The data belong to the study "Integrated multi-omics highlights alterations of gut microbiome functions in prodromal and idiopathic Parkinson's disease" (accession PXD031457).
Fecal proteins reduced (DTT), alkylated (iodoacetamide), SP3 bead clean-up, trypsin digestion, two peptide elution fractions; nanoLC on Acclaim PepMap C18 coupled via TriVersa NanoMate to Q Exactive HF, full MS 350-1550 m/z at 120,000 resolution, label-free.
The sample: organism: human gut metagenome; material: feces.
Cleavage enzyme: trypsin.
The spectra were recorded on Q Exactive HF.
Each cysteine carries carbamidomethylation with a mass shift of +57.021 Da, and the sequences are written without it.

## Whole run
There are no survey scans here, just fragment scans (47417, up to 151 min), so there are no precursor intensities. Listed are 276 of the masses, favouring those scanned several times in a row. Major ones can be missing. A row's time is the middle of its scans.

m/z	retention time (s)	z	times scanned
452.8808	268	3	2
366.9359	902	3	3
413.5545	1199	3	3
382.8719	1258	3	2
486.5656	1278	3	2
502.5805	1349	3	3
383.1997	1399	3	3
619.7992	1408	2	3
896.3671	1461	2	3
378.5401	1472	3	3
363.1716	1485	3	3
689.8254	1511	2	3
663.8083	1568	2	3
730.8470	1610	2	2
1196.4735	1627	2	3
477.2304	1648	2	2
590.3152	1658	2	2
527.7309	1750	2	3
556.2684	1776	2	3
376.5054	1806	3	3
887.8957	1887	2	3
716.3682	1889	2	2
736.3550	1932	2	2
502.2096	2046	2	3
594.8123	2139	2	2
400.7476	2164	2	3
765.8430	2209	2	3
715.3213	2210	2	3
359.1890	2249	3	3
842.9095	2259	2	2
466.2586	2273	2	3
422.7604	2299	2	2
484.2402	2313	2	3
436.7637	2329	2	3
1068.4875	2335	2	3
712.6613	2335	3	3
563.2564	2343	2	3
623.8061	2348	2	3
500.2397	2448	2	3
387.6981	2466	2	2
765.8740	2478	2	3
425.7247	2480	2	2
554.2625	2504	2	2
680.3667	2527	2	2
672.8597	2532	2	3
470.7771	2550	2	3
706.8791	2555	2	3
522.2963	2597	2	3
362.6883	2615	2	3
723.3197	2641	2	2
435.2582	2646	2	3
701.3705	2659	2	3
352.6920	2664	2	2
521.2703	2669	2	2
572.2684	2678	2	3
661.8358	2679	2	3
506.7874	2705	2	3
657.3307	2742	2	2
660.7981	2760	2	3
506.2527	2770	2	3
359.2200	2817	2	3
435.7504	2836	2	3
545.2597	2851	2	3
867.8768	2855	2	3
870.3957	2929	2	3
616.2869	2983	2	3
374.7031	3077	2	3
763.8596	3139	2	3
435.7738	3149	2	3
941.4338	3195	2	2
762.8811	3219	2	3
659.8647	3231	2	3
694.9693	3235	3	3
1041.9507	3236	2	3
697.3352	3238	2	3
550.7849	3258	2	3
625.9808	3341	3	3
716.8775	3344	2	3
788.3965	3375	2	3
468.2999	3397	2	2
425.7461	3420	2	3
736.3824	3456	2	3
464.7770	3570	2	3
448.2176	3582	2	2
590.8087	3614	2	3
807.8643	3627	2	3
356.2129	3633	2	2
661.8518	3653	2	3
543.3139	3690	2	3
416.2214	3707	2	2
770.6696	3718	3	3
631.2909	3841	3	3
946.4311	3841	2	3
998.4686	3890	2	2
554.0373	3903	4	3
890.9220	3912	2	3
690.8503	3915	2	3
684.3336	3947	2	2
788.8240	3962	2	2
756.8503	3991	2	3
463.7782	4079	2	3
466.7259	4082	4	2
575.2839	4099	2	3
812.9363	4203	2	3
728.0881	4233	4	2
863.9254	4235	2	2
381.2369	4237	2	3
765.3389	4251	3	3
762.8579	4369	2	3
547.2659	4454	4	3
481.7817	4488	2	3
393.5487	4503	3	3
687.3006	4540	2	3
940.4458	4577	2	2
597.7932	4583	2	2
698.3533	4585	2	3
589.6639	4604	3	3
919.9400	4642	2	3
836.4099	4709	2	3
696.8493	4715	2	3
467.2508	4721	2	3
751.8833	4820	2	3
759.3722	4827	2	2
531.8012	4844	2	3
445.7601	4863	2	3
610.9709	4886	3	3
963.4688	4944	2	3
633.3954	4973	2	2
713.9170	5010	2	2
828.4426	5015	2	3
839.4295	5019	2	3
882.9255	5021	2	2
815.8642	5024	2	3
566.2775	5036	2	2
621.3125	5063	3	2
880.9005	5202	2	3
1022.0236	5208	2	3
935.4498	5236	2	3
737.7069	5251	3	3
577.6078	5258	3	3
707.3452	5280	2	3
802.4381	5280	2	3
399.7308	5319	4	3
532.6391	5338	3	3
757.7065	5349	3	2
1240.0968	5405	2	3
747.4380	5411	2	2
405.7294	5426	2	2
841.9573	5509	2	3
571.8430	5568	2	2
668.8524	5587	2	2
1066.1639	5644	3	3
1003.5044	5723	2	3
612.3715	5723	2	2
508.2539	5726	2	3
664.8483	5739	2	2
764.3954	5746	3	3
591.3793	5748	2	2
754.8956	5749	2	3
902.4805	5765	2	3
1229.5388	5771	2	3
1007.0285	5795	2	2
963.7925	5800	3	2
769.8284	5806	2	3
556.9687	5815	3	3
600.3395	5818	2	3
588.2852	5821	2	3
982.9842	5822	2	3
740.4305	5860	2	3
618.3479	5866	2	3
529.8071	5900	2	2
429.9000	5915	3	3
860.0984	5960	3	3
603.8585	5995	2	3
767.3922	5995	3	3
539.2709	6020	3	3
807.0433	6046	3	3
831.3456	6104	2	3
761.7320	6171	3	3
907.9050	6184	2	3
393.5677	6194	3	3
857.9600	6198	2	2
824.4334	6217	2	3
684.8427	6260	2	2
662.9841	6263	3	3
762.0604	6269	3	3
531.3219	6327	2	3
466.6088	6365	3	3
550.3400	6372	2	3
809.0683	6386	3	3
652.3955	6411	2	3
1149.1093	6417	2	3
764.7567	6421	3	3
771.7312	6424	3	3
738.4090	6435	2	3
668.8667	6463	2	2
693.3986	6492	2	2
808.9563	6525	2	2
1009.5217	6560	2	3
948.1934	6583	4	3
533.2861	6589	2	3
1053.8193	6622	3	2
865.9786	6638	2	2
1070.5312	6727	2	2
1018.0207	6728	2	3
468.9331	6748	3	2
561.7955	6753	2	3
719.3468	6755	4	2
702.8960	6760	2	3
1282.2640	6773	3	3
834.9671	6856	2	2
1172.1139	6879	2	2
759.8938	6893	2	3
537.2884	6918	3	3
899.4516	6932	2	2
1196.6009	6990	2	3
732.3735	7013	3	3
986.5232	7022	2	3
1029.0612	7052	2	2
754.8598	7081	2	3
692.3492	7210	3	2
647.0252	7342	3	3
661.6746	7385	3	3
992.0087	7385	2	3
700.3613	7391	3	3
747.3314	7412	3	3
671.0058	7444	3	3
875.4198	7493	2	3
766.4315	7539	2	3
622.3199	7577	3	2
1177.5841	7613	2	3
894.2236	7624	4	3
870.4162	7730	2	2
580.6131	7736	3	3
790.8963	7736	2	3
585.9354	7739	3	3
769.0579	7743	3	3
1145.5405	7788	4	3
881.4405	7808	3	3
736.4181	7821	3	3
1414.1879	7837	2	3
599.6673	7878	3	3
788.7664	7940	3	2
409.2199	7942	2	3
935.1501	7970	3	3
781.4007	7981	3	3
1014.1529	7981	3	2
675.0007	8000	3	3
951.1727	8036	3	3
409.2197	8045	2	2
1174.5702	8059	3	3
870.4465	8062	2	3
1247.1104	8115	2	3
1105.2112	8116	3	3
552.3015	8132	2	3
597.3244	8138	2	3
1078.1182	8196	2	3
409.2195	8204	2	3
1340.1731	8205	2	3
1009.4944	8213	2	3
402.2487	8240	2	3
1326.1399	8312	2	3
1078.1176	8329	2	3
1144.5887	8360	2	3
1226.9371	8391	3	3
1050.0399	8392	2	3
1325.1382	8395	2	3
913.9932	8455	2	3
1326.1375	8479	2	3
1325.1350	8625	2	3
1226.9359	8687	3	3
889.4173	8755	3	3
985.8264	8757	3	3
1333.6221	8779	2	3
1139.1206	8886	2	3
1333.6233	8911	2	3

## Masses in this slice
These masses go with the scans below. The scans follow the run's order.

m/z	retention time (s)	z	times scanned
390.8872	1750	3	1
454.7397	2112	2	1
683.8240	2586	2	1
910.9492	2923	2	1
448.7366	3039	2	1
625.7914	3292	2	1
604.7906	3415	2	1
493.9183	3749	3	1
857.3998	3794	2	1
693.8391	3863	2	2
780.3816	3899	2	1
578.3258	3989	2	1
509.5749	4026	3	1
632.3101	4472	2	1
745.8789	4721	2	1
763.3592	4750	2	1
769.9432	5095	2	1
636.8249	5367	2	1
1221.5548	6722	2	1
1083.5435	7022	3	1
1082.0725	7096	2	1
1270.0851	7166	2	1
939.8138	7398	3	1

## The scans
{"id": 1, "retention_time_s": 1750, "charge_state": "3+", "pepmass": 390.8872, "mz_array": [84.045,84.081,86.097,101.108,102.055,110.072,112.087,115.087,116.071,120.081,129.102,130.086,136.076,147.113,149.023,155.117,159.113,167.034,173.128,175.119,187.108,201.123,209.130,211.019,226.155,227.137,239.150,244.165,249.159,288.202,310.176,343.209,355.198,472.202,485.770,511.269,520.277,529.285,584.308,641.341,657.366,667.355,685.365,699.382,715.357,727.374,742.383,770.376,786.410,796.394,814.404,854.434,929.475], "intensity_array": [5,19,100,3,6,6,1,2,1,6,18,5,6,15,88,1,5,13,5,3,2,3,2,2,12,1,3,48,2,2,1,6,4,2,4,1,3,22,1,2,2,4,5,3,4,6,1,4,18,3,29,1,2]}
Peaks accounted for:
* 86.097 = immonium L/I
* 244.165 = y2
* 529.285 = y10^2+
* 84.081 = immonium K-NH3
* 129.102 = y1-H2O
* 147.113 = y1
* 226.155 = y2-H2O
* 102.055 = immonium E
* 343.209 = int. SVR
* 173.128 = a2
* 130.086 = y1-NH3
* 84.045 = immonium E-H2O
* 355.198 = y3-H2O
* 485.770 = y9^2+
* 715.357 = y7
* 201.123 = b2
* 101.108 = immonium K
* 520.277 = y10-H2O^2+
* 187.108 = y3^2+
* 472.202 = int. PSGTE
* 112.087 = immonium R-NH3
* 227.137 = y2-NH3
* 854.434 = y8-NH3
Best candidate: ISVRPSGTEPK
Assignment confidence: 99%

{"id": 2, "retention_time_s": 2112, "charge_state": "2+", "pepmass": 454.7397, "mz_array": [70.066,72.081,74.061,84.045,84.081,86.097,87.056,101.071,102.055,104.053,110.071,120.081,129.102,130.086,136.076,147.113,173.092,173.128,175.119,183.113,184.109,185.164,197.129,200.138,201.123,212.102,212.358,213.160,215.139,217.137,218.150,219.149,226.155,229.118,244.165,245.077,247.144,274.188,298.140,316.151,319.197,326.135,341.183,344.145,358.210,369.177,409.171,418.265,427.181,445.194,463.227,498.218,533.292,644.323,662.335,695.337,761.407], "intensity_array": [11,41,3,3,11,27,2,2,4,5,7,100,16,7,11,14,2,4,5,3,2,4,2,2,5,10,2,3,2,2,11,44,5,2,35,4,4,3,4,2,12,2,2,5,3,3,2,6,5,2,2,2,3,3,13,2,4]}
Peaks accounted for:
* 120.081 = immonium F
* 219.149 = a2
* 72.081 = immonium V
* 129.102 = y1-H2O
* 147.113 = y1
* 662.335 = y6
* 319.197 = y3
* 218.150 = y2
* 84.081 = immonium K-NH3
* 130.086 = y1-NH3
* 418.265 = y4
* 344.145 = int. VED
* 201.123 = y2-NH3
* 247.144 = b2
* 245.077 = int. ED
* 298.140 = int. DVT-H2O
* 761.407 = y7
* 102.055 = immonium E
* 533.292 = y5
* 84.045 = immonium E-H2O
* 74.061 = immonium T
* 644.323 = y6-H2O
* 445.194 = int. EDVT
* 200.138 = y2-H2O
* 229.118 = int. VE
* 326.135 = int. VED-H2O
* 173.092 = int. TA
* 316.151 = int. DVT
Best candidate: FVEDVTAK
Assignment confidence: 99%

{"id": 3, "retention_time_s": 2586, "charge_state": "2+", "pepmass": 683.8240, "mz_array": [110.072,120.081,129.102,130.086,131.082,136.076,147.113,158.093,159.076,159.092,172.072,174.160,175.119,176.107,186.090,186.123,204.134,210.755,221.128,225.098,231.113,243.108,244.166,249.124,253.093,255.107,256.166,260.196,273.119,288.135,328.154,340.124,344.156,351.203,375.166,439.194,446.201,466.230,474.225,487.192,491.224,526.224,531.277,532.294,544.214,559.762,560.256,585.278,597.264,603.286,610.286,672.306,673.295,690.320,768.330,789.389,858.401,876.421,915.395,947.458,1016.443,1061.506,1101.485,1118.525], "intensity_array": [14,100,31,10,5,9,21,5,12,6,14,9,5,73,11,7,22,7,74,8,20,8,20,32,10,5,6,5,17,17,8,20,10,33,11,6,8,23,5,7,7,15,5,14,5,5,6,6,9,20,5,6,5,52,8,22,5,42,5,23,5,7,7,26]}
Peaks accounted for:
* 120.081 = immonium F
* 221.128 = a2
* 690.320 = y6
* 876.421 = y8
* 351.203 = y3
* 249.124 = b2
* 129.102 = y1-H2O
* 1118.525 = y11
* 947.458 = y9
* 466.230 = y4
* 204.134 = y2
* 789.389 = y7
* 147.113 = y1
* 340.124 = int. SHD
* 231.113 = b2-H2O
* 603.286 = y5
* 273.119 = int. TGN
* 288.135 = b3-H2O
* 172.072 = int. GN
* 110.072 = immonium H
* 159.076 = int. TG
* 253.093 = int. HD
* 130.086 = y1-NH3
* 344.156 = int. TGNA
* 225.098 = int. SH
* 243.108 = int. GNA
* 491.224 = b5
* 1061.506 = y10
* 487.192 = int. SHDF
* 186.123 = y2-H2O
* 439.194 = int. VSHD
* 585.278 = y5-H2O
* 672.306 = y6-H2O
* 673.295 = y6-NH3
* 255.107 = int. TGN-H2O
* 559.762 = y11^2+
* 131.082 = int. TG-CO
* 610.286 = y12^2+
* 1016.443 = b10
Best candidate: FTGNASVSHDFGK
Assignment confidence: 99%

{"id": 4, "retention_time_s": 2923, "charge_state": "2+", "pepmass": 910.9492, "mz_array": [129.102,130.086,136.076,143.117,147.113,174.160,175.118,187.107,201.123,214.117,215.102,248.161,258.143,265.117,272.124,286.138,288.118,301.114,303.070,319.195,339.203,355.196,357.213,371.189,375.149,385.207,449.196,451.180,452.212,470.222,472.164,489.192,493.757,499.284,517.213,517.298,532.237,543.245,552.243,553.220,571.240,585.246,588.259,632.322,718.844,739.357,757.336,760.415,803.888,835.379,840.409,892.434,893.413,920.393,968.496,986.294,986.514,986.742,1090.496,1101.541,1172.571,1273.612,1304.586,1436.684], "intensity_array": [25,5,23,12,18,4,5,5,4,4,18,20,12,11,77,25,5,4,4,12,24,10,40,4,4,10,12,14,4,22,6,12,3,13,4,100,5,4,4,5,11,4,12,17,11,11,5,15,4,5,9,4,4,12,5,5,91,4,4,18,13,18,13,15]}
Peaks accounted for:
* 517.298 = y5
* 986.514 = y9
* 272.124 = b3
* 357.213 = a4
* 129.102 = y1-H2O
* 286.138 = int. DGI
* 136.076 = immonium Y
* 470.222 = int. DPEK
* 248.161 = y2
* 215.102 = b2
* 147.113 = y1
* 1273.612 = y12
* 1101.541 = y10
* 632.322 = y6
* 1436.684 = y13
* 760.415 = y7
* 451.180 = int. YTAD
* 499.284 = y5-H2O
* 1172.571 = y11
* 1304.586 = b12
* 319.195 = y3
* 258.143 = int. EK
* 265.117 = int. YT
* 718.844 = y13^2+
* 355.196 = int. PEK
* 385.207 = b4
* 968.496 = y9-H2O
* 288.118 = int. TAD
* 130.086 = y1-NH3
* 835.379 = b8
* 187.107 = a2
* 371.189 = int. PTAT
* 803.888 = y15^2+
* 493.757 = y9^2+
Best candidate: VDGIYTADPEKDPTATK
Assignment confidence: 99%

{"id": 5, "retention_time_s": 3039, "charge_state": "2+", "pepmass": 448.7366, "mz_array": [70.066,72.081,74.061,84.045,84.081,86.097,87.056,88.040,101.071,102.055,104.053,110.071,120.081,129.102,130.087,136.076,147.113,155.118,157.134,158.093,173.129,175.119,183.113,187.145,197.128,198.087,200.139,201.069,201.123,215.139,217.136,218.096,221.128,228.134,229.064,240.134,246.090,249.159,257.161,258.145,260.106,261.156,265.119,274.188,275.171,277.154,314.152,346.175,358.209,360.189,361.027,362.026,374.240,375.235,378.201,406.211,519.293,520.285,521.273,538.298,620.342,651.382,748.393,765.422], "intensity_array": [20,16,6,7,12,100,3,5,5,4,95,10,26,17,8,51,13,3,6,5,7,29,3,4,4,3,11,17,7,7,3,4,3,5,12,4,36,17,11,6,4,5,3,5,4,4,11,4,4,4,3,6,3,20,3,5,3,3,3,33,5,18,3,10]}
Peaks accounted for:
* 86.097 = immonium L/I
* 104.053 = immonium M
* 136.076 = immonium Y
* 246.090 = b2
* 538.298 = y4
* 175.119 = y1
* 375.235 = y3
* 651.382 = y5
* 249.159 = int. IY-CO
* 72.081 = immonium V
* 229.064 = b2-NH3
* 257.161 = y2-NH3
* 200.139 = int. NI-CO
* 765.422 = y6
* 173.129 = int. TV-CO
* 201.123 = int. TV
* 74.061 = immonium T
* 228.134 = int. NI
* 158.093 = y1-NH3
* 274.188 = y2
* 358.209 = y3-NH3
* 218.096 = a2
* 277.154 = int. IY
* 360.189 = int. IYT-H2O
* 520.285 = y4-H2O
* 748.393 = y6-NH3
* 521.273 = y4-NH3
* 87.056 = immonium N
* 183.113 = int. TV-H2O
* 265.119 = int. YT
* 378.201 = int. IYT
Best candidate: MNIYTVR
Assignment confidence: 99%

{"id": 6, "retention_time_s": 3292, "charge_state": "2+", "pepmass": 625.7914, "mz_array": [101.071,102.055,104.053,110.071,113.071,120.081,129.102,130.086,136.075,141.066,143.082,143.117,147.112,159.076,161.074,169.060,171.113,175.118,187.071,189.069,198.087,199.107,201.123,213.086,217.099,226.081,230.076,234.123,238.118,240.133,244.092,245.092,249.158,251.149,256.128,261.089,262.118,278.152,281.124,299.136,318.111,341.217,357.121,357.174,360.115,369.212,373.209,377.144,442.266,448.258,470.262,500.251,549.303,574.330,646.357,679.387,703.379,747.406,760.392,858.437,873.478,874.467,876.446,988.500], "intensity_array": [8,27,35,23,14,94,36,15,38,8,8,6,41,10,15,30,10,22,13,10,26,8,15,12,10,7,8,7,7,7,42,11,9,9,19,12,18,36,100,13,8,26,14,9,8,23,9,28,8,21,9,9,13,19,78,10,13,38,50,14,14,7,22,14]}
Peaks accounted for:
* 646.357 = y6
* 244.092 = b3
* 147.112 = y1
* 747.406 = y7
* 278.152 = y2
* 129.102 = y1-H2O
* 104.053 = immonium M
* 169.060 = b2-H2O
* 102.055 = a1
* 369.212 = int. PTGI
* 876.446 = y8
* 448.258 = y4
* 256.128 = int. PTG
* 130.086 = y1-NH3
* 858.437 = y8-H2O
* 357.121 = b4-H2O
* 549.303 = y5
* 187.071 = b2
* 159.076 = a2
* 357.174 = int. TPTG
* 500.251 = int. PTGIM
* 318.111 = int. GME
* 226.081 = b3-H2O
* 238.118 = int. PTG-H2O
Best candidate: EGGMETPTGIMK
Assignment confidence: 99%

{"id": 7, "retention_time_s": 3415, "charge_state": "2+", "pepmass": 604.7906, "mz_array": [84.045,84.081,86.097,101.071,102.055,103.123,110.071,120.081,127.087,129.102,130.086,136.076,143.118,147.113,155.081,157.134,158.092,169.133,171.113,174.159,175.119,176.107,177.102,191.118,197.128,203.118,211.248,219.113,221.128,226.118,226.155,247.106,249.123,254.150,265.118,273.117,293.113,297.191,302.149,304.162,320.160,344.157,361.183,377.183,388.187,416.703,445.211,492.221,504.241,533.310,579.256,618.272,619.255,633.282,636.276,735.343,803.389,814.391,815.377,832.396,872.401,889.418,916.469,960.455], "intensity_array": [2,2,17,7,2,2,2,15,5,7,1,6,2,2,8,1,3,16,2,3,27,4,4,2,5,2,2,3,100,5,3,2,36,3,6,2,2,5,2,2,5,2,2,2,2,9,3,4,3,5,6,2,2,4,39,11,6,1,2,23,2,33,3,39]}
Peaks accounted for:
* 221.128 = a2
* 636.276 = y6
* 960.455 = y10
* 249.123 = b2
* 889.418 = y9
* 175.119 = y1
* 832.396 = y8
* 169.133 = int. PV-CO
* 120.081 = immonium F
* 735.343 = y7
* 416.703 = y8^2+
* 155.081 = int. GP
* 579.256 = y5
* 127.087 = int. GP-CO
* 320.160 = b3
* 197.128 = int. PV
* 226.118 = int. AGP
* 492.221 = y4
* 254.150 = int. GPV
* 219.113 = int. FA
* 445.211 = y9^2+
* 158.092 = y1-NH3
* 361.183 = y3
* 302.149 = b3-H2O
* 191.118 = int. FA-CO
* 618.272 = y6-H2O
* 815.377 = y8-NH3
* 273.117 = y2-NH3
* 377.183 = b4
* 619.255 = y6-NH3
* 344.157 = y3-NH3
* 814.391 = y8-H2O
Best candidate: TFAGPVGSMADR
Assignment confidence: 99%

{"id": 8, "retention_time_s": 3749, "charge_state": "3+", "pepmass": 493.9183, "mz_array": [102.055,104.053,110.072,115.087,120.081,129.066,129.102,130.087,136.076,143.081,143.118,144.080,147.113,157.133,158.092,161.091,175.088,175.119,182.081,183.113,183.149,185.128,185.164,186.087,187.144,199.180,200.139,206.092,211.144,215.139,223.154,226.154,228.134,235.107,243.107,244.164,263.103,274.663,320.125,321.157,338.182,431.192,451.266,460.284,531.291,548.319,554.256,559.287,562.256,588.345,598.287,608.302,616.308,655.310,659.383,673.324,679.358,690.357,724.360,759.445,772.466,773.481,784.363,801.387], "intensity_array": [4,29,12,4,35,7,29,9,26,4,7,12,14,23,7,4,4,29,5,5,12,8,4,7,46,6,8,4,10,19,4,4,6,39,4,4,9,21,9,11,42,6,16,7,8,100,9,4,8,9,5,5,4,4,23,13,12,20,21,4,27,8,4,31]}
Peaks accounted for:
* 548.319 = y4
* 338.182 = y2
* 120.081 = immonium F
* 801.387 = b8
* 175.119 = y1
* 104.053 = immonium M
* 136.076 = immonium Y
* 274.663 = y4^2+
* 451.266 = y3
* 673.324 = b7
* 679.358 = y5
* 183.149 = int. PL-CO
* 321.157 = y2-NH3
* 211.144 = int. PL
* 531.291 = y4-NH3
* 186.087 = int. GQ
* 158.092 = y1-NH3
* 431.192 = int. PGFE
* 102.055 = immonium E
* 559.287 = b5
* 784.363 = b8-NH3
* 226.154 = b2
* 243.107 = int. GGQ
* 616.308 = b6
Best candidate: KPGFEGGQMPLYR
Assignment confidence: 99%

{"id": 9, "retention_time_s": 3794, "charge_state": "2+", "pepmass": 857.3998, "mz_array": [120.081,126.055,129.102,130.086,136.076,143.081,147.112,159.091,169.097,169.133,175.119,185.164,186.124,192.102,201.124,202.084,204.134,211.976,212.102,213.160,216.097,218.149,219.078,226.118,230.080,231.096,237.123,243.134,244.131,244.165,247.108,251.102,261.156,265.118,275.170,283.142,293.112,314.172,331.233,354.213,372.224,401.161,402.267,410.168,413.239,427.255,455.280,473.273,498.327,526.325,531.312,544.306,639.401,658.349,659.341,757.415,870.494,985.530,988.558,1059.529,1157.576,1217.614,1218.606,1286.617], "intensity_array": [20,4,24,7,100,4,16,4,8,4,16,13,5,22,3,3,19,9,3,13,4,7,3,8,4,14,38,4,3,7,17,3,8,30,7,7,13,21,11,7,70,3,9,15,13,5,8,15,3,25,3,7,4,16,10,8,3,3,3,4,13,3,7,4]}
Peaks accounted for:
* 136.076 = immonium Y
* 372.224 = y4
* 237.123 = a2
* 265.118 = b2
* 129.102 = y1-H2O
* 204.134 = y2
* 247.108 = b2-H2O
* 147.112 = y1
* 658.349 = y7
* 473.273 = y5
* 410.168 = b3-H2O
* 1157.576 = y12
* 293.112 = int. YE
* 185.164 = int. LV-CO
* 213.160 = int. LV
* 169.097 = int. PA
* 757.415 = y8
* 226.118 = int. PAG
* 130.086 = y1-NH3
* 275.170 = y3
* 354.213 = y4-H2O
* 544.306 = y6
* 186.124 = y2-H2O
* 1286.617 = y13
* 870.494 = y9
* 985.530 = y10
Best candidate: YTYEGDDLVNATPAGK
Assignment confidence: 99%

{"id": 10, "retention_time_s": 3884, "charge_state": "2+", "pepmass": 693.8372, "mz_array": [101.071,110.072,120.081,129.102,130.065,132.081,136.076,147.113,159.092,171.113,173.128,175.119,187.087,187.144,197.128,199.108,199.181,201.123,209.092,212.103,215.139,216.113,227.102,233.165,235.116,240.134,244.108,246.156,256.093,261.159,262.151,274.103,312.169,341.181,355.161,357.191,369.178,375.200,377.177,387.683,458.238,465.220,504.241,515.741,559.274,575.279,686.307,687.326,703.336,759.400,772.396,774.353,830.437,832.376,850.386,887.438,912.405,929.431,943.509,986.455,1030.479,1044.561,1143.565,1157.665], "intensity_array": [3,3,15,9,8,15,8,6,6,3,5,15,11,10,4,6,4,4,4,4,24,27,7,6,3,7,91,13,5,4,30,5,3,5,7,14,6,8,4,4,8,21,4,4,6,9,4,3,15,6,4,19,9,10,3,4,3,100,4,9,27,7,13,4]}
Peaks accounted for:
* 929.431 = y8
* 244.108 = b2
* 216.113 = a2
* 1030.479 = y9
* 215.139 = int. LT
* 465.220 = y8^2+
* 703.336 = y6
* 175.119 = y1
* 357.191 = b3
* 1143.565 = y10
* 246.156 = y2
* 832.376 = y7
* 187.144 = int. LT-CO
* 575.279 = y5
* 375.200 = y3
* 458.238 = b4
* 227.102 = int. PE
* 355.161 = int. PEQ
* 159.092 = immonium W
* 199.108 = int. TP
* 504.241 = y4
* 515.741 = y9^2+
* 209.092 = int. PE-H2O
* 686.307 = y6-NH3
* 197.128 = int. LT-H2O
* 101.071 = immonium Q
* 171.113 = int. TP-CO
* 912.405 = y8-NH3
Best candidate: GWLTPEQAEEAR
Assignment confidence: 99%

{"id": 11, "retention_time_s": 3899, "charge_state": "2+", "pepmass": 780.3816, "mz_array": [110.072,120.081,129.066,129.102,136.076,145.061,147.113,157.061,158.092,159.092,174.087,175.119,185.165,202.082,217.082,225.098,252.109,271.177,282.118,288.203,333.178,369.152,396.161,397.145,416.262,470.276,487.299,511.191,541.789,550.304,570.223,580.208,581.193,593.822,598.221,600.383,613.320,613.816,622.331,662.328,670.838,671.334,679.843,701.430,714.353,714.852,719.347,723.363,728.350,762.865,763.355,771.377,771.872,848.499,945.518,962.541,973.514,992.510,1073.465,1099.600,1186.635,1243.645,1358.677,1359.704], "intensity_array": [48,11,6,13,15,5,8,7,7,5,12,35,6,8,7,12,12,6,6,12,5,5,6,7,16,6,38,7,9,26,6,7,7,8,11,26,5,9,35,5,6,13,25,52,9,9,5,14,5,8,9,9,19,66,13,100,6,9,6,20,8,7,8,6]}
Peaks accounted for:
* 962.541 = y8
* 848.499 = y7
* 701.430 = y6
* 110.072 = immonium H
* 487.299 = y4
* 622.331 = y11^2+
* 175.119 = y1
* 600.383 = y5
* 550.304 = y9^2+
* 679.843 = y12^2+
* 1099.600 = y9
* 771.872 = prec-NH3^2+
* 416.262 = y3
* 723.363 = y13^2+
* 671.334 = y12-NH3^2+
* 945.518 = y8-NH3
* 252.109 = int. HN
* 225.098 = int. SH
* 288.203 = y2
* 174.087 = a2
* 120.081 = immonium F
* 598.221 = b6
* 714.852 = y13-NH3^2+
* 771.377 = prec-H2O^2+
* 613.816 = y11-NH3^2+
* 714.353 = y13-H2O^2+
* 541.789 = y9-NH3^2+
* 1186.635 = y10
* 1358.677 = y12
* 202.082 = b2
* 593.822 = y10^2+
* 1243.645 = y11
* 158.092 = y1-NH3
* 580.208 = b6-H2O
* 581.193 = b6-NH3
* 397.145 = int. N[Deamidated]GSH
* 282.118 = int. GSH
* 670.838 = y12-H2O^2+
* 570.223 = a6
* 1073.465 = b10
* 470.276 = y4-NH3
* 396.161 = int. GSHN
* 271.177 = y2-NH3
* 145.061 = int. GS
* 613.320 = y11-H2O^2+
Best candidate: NSN[Deamidated]GSHNFTIAQLR
Assignment confidence: 99%

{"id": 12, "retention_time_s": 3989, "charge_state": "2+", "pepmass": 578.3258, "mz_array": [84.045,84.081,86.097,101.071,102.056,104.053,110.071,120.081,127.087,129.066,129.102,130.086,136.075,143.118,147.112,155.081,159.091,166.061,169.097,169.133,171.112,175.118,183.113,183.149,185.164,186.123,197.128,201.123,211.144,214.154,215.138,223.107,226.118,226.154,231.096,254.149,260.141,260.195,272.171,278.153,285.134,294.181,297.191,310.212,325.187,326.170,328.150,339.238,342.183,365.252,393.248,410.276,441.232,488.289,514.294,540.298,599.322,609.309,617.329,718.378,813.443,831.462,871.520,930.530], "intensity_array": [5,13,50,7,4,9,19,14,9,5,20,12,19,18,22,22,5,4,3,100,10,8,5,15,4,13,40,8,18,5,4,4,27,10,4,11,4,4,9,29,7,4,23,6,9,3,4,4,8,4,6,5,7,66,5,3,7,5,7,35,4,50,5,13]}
Peaks accounted for:
* 169.133 = int. PV-CO
* 488.289 = y4
* 831.462 = y7
* 86.097 = immonium L/I
* 197.128 = int. PV
* 718.378 = y6
* 278.153 = y2
* 226.118 = b3
* 297.191 = a4
* 147.112 = y1
* 155.081 = int. GP
* 129.102 = y1-H2O
* 211.144 = int. PI
* 183.149 = int. PI-CO
* 84.081 = immonium K-NH3
* 930.530 = y8
* 130.086 = y1-NH3
* 254.149 = int. GPV
* 127.087 = int. GP-CO
* 104.053 = immonium M
* 325.187 = b4
* 342.183 = int. PIM
* 617.329 = y5
* 599.322 = y5-H2O
* 101.071 = a2
* 441.232 = int. LTEP
* 310.212 = int. PVL
* 129.066 = b2
* 84.045 = immonium E-H2O
* 514.294 = y9^2+
* 328.150 = int. TEP
* 102.056 = immonium E
* 231.096 = int. TE
* 260.141 = y2-H2O
* 215.138 = int. LT
* 540.298 = int. PVLTE
Best candidate: AGPVLTEPIMK
Assignment confidence: 99%

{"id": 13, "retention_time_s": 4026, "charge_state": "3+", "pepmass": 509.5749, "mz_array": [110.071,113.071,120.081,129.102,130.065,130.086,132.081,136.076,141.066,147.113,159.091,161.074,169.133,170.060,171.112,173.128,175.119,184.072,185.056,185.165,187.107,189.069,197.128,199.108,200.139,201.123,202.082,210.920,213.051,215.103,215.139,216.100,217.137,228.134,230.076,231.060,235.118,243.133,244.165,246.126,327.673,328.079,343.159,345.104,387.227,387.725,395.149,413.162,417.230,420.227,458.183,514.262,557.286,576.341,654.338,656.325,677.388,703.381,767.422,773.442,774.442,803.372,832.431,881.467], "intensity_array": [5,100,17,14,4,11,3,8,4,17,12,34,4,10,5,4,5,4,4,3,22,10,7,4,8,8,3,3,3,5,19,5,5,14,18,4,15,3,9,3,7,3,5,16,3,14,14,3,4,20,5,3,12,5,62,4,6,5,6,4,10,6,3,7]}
Peaks accounted for:
* 654.338 = y5
* 161.074 = a2
* 420.227 = y3
* 147.113 = y1
* 345.104 = int. NDD
* 129.102 = y1-H2O
* 395.149 = int. PHC
* 557.286 = y4
* 130.086 = y1-NH3
* 189.069 = b2
* 881.467 = y7
* 327.673 = y5^2+
* 767.422 = y6
* 110.071 = immonium H
* 343.159 = int. DLN
Best candidate: GMNDDLNIPHCIK
Assignment confidence: 99%

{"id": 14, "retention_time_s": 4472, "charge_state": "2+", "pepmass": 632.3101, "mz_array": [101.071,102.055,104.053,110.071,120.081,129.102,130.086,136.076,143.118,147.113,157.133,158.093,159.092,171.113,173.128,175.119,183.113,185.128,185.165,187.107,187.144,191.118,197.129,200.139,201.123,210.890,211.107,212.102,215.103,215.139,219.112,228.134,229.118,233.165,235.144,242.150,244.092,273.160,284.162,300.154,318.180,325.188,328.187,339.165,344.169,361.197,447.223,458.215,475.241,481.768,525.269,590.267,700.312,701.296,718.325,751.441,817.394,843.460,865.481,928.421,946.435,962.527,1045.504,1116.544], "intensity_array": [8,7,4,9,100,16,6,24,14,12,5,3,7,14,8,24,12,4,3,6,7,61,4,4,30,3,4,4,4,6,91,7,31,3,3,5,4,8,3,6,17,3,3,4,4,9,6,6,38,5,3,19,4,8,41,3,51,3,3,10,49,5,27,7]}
Peaks accounted for:
* 120.081 = immonium F
* 219.112 = b2
* 191.118 = a2
* 817.394 = y6
* 946.435 = y7
* 718.325 = y5
* 475.241 = y3
* 229.118 = int. VE
* 201.123 = int. VE-CO
* 1045.504 = y8
* 175.119 = y1
* 590.267 = y4
* 318.180 = b3
* 171.113 = int. AV
* 143.118 = int. AV-CO
* 928.421 = y7-H2O
* 361.197 = y2
* 701.296 = y5-NH3
* 101.071 = immonium Q
* 159.092 = immonium W
* 102.055 = immonium E
* 1116.544 = y9
* 228.134 = int. VQ
* 447.223 = b4
* 300.154 = int. AVE
* 458.215 = y3-NH3
* 344.169 = y2-NH3
* 211.107 = int. VE-H2O
* 200.139 = int. VQ-CO
* 700.312 = y5-H2O
* 244.092 = int. QD
* 158.093 = y1-NH3
* 328.187 = int. VEV
Best candidate: FAVEVQDNWR
Assignment confidence: 99%

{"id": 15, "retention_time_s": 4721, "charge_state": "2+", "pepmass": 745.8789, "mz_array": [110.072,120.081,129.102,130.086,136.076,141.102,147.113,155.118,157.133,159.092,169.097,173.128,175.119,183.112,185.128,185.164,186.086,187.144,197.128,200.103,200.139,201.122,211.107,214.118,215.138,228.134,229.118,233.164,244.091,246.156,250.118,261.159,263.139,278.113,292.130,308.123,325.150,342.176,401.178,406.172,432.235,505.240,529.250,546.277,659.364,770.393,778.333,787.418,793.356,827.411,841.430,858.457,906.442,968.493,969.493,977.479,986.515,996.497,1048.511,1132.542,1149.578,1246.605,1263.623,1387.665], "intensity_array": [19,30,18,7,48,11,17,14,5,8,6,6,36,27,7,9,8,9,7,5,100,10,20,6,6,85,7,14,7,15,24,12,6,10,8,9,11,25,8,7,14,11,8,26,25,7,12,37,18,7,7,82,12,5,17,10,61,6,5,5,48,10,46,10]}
Peaks accounted for:
* 200.139 = a2
* 228.134 = b2
* 858.457 = y7
* 986.515 = y8
* 136.076 = immonium Y
* 1149.578 = y9
* 1263.623 = y10
* 787.418 = y6
* 175.119 = y1
* 546.277 = y4
* 342.176 = b3
* 659.364 = y5
* 250.118 = int. NY-CO
* 211.107 = b2-NH3
* 969.493 = y8-NH3
* 246.156 = y2
* 432.235 = y3
* 505.240 = b4
* 325.150 = b3-NH3
* 278.113 = int. NY
* 1246.605 = y10-NH3
* 529.250 = y4-NH3
* 292.130 = int. YQ
* 159.092 = immonium W
* 841.430 = y7-NH3
* 770.393 = y6-NH3
* 406.172 = int. NYQ
* 200.103 = int. QA
* 1132.542 = y9-NH3
Best candidate: NLNYQAQLNWAR
Assignment confidence: 99%

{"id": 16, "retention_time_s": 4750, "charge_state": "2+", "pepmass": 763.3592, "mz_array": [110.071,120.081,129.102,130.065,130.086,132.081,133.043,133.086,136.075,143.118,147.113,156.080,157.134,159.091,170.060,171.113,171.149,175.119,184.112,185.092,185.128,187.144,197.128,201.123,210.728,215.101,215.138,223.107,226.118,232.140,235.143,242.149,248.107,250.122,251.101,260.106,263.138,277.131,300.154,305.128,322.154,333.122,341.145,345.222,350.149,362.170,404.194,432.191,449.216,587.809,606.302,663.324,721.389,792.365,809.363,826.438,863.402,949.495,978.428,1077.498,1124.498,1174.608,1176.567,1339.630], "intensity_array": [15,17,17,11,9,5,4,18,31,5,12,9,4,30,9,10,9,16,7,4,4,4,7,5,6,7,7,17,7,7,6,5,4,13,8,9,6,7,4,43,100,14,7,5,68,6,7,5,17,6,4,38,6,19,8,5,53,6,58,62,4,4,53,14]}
Peaks accounted for: no assignments
Best candidate: no reliable match

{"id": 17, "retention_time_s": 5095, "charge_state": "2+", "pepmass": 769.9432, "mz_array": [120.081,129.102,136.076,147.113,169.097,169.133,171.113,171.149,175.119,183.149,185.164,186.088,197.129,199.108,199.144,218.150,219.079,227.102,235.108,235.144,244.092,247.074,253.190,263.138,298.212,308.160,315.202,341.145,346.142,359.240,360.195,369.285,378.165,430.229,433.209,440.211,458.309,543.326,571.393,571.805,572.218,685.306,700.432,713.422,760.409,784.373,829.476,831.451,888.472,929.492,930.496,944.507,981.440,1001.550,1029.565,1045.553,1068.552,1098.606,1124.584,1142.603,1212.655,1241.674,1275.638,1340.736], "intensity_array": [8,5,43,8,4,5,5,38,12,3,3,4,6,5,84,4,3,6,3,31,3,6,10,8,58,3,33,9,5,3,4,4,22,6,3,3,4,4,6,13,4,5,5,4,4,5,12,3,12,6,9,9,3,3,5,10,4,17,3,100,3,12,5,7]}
Peaks accounted for:
* 1142.603 = y10
* 199.144 = b2
* 298.212 = b3
* 171.149 = a2
* 571.805 = y10^2+
* 829.476 = y7
* 175.119 = y1
* 1241.674 = y11
* 1045.553 = y9
* 944.507 = y8
* 1340.736 = y12
* 197.129 = int. VP
* 571.393 = y5
* 700.432 = y6
* 685.306 = int. PTDEEI
* 169.133 = int. VP-CO
* 199.108 = int. PT
* 171.113 = int. PT-CO
* 572.218 = int. PTDEE
* 458.309 = y4
* 1124.584 = y10-H2O
* 359.240 = y3
Best candidate: VVVVPTDEEIVIAR
Assignment confidence: 99%

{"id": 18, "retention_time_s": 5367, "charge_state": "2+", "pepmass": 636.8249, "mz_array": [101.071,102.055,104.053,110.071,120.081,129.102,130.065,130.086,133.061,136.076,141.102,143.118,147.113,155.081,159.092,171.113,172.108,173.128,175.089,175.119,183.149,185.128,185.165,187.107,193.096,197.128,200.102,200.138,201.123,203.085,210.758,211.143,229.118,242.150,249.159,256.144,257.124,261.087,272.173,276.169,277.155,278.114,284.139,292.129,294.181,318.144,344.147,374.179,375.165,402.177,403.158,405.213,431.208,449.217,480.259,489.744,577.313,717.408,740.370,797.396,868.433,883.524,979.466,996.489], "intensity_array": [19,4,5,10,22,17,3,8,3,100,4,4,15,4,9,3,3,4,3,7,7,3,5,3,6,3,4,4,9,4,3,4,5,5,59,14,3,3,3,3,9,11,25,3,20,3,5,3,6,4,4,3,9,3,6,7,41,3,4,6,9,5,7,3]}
Peaks accounted for:
* 136.076 = immonium Y
* 249.159 = a2
* 577.313 = y4
* 284.139 = int. PW
* 120.081 = immonium F
* 294.181 = y2
* 101.071 = immonium Q
* 129.102 = y1-H2O
* 147.113 = y1
* 256.144 = int. PW-CO
* 431.208 = int. PWF
* 277.155 = b2
* 159.092 = immonium W
* 868.433 = y7
* 130.086 = y1-NH3
* 979.466 = b8
* 797.396 = y6
* 480.259 = y3
* 242.150 = int. IQ
* 200.102 = int. QA
* 740.370 = y5
* 405.213 = b3
* 276.169 = y2-H2O
* 172.108 = int. QA-CO
* 996.489 = y8
* 257.124 = int. QAG
* 292.129 = int. AGY
* 318.144 = int. GYP
Best candidate: YIQAGYPWFK
Assignment confidence: 99%

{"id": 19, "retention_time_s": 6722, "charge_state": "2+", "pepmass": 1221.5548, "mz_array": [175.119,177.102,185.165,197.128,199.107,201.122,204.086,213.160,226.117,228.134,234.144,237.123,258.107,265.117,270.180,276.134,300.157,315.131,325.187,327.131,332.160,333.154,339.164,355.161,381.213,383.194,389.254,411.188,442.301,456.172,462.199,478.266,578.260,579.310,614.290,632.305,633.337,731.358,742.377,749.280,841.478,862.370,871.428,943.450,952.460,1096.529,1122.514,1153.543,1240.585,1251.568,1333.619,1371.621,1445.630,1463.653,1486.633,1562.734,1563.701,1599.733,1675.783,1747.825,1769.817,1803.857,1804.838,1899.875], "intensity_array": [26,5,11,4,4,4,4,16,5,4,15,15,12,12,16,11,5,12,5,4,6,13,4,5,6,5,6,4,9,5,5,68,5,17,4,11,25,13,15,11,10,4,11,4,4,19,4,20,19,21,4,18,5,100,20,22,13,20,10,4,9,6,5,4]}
Peaks accounted for:
* 1463.653 = y12
* 175.119 = y1
* 633.337 = y5
* 1562.734 = y13
* 1251.568 = y10
* 237.123 = a2
* 265.117 = b2
* 749.280 = b7-H2O
* 1675.783 = y14
* 1803.857 = y16
* 1445.630 = y12-H2O
* 1122.514 = y9
* 862.370 = b8-H2O
Best candidate: TYMDQGALVPDELTCDLVMDR
Assignment confidence: 90%

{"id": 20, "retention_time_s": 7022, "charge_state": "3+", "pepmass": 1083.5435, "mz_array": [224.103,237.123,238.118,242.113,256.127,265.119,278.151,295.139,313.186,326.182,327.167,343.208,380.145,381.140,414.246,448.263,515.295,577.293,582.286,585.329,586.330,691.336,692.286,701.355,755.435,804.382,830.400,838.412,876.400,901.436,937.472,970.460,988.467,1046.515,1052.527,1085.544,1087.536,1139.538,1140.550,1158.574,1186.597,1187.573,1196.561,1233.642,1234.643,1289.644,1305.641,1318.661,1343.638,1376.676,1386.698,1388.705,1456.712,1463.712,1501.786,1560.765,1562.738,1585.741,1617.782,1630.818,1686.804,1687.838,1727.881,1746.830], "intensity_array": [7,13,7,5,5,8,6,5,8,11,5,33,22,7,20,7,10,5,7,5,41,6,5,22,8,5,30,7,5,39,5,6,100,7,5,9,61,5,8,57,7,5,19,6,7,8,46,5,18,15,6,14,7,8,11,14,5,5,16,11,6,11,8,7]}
Peaks accounted for:
* 988.467 = y10
* 1087.536 = y11
* 1158.574 = y12
* 1305.641 = y13
* 586.330 = y6
* 901.436 = y9
* 343.208 = y3
* 830.400 = y8
* 701.355 = y7
* 414.246 = y4
* 1617.782 = y17
* 1376.676 = y14
* 1560.765 = y16
* 1388.705 = b13
* 1630.818 = b15
* 1687.838 = b16
* 1501.786 = b14
* 326.182 = y3-NH3
* 515.295 = y5
* 313.186 = b3
* 1289.644 = b12
* 1463.712 = y15
* 1746.830 = y18
* 1046.515 = b10
* 238.118 = int. PSA-H2O
* 1186.597 = y24^2+
* 224.103 = int. GPS-H2O
* 582.286 = b6-H2O
* 970.460 = y10-H2O
* 256.127 = int. PSA
* 242.113 = int. GPS
Best candidate: AIQGTEFEGLKDVLEGPSAFAVSAEDATAPAR via the M+1 peak
Assignment confidence: 90%

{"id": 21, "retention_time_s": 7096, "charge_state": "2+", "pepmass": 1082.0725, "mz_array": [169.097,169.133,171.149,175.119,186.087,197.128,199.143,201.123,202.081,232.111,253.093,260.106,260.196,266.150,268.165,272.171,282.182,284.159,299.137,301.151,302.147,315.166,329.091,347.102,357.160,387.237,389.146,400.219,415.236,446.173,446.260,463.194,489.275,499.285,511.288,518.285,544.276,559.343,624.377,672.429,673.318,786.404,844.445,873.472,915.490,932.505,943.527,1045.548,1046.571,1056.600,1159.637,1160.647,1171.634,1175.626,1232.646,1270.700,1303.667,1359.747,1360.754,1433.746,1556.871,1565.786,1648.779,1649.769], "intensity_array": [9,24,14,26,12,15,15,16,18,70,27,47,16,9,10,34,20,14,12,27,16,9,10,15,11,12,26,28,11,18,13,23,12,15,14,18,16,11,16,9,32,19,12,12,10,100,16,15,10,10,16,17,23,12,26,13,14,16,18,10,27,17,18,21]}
Peaks accounted for:
* 400.219 = b4
* 1232.646 = y11
* 1565.786 = y14
* 260.196 = y2
* 499.285 = b5
* 199.143 = b2
* 171.149 = a2
* 446.260 = y4
* 1175.626 = y10
* 559.343 = y5
* 268.165 = b3-H2O
* 672.429 = y6
Best candidate: VVSNVVDFAGPYNELLGELK
Assignment confidence: 99%
Likely co-fragmented peptide: CVEGCPVSINIPGFIEEIK (2+, m/z 1081.04): b2 260.106, b3 389.146, y8 932.505, y10 1159.637, y12 1359.747

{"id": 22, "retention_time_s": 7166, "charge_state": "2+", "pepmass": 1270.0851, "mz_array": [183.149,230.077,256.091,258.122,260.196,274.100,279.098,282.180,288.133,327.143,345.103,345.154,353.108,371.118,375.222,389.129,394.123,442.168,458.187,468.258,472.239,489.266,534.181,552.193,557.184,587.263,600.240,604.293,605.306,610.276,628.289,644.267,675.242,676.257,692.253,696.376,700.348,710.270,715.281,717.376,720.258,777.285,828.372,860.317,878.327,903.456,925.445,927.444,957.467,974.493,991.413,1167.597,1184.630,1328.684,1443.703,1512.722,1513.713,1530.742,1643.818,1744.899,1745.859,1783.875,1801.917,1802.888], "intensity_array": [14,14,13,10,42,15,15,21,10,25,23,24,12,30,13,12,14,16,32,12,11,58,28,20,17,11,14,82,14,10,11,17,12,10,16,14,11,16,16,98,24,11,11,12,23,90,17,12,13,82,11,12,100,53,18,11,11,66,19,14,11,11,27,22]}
Peaks accounted for:
* 1184.630 = y10
* 717.376 = y6
* 903.456 = y7
* 974.493 = y8
* 604.293 = y5
* 1530.742 = y14
* 489.266 = y4
* 1328.684 = y12
* 260.196 = y2
* 458.187 = int. LDND
* 534.181 = b5-H2O
* 327.143 = int. GTW-H2O
* 345.154 = int. GTW
* 720.258 = b6-H2O
* 345.103 = int. DND
* 878.327 = b8-H2O
* 282.180 = int. PIA
* 552.193 = b5
* 1643.818 = y15
* 1443.703 = y13
* 279.098 = b2
* 394.123 = b3
* 230.077 = int. DN
* 375.222 = y3
* 957.467 = y8-NH3
* 389.129 = int. DDGT
* 468.258 = int. PIAW
* 1167.597 = y10-NH3
* 1513.713 = y14-NH3
* 1512.722 = y14-H2O
* 777.285 = b7-H2O
* 587.263 = y5-NH3
* 991.413 = b9-H2O
* 700.348 = y6-NH3
* 1783.875 = y17-H2O
* 472.239 = y4-NH3
* 258.122 = int. AW
* 288.133 = int. TW
Best candidate: YDDGTWGTISDGSPIAWLDNDLK
Assignment confidence: 99%

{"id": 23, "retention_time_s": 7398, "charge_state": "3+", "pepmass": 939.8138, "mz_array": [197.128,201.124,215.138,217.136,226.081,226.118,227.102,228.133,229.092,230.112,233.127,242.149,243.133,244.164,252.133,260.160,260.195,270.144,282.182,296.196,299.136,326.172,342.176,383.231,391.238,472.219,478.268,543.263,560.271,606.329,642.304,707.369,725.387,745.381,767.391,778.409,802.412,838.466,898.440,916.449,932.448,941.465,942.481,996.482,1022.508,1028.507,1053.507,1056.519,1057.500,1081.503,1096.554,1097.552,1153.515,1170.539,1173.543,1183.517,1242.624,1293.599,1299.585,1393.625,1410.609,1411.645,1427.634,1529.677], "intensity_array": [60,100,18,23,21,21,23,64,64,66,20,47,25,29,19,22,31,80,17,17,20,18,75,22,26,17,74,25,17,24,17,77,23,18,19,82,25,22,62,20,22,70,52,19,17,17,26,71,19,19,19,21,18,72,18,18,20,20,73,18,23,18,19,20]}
Peaks accounted for:
* 201.124 = b2
* 778.409 = y7
* 270.144 = b3-H2O
* 707.369 = y6
* 342.176 = int. INN
* 478.268 = y4
* 1299.585 = y11
* 1170.539 = y10
* 1056.519 = y9
* 941.465 = y8
* 230.112 = int. TQ
* 229.092 = int. NN
* 228.133 = int. IN
* 898.440 = y16-H2O^2+
* 197.128 = int. LT-H2O
* 260.195 = y2
* 391.238 = y3
* 606.329 = y5
* 1410.609 = y12-NH3
* 725.387 = b7-NH3
* 838.466 = b8-NH3
* 383.231 = b4-H2O
* 260.160 = a3
* 1427.634 = y12
* 215.138 = int. LT
* 1153.515 = y10-NH3
* 1028.507 = y18-H2O^2+
Best candidate: VTSLINNLFALTTQENDYATQSMLK via the M+2 peak
Assignment confidence: 99%

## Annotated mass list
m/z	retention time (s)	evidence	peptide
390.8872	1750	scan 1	ISVRPSGTEPK
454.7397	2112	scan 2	FVEDVTAK
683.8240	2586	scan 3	FTGNASVSHDFGK
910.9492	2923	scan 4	VDGIYTADPEKDPTATK
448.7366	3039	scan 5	MNIYTVR
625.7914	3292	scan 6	EGGMETPTGIMK
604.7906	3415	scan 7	TFAGPVGSMADR
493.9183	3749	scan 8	KPGFEGGQMPLYR
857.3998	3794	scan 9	YTYEGDDLVNATPAGK
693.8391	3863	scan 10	GWLTPEQAEEAR
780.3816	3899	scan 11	NSN[Deamidated]GSHNFTIAQLR
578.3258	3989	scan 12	AGPVLTEPIMK
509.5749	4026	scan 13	GMNDDLNIPHCIK
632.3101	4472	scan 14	FAVEVQDNWR
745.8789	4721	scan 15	NLNYQAQLNWAR
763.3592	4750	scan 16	unknown
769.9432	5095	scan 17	VVVVPTDEEIVIAR
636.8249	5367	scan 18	YIQAGYPWFK
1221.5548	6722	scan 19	TYMDQGALVPDELTCDLVMDR
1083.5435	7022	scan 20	AIQGTEFEGLKDVLEGPSAFAVSAEDATAPAR via the M+1 peak
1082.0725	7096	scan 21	VVSNVVDFAGPYNELLGELK
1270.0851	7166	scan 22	YDDGTWGTISDGSPIAWLDNDLK
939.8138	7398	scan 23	VTSLINNLFALTTQENDYATQSMLK via the M+2 peak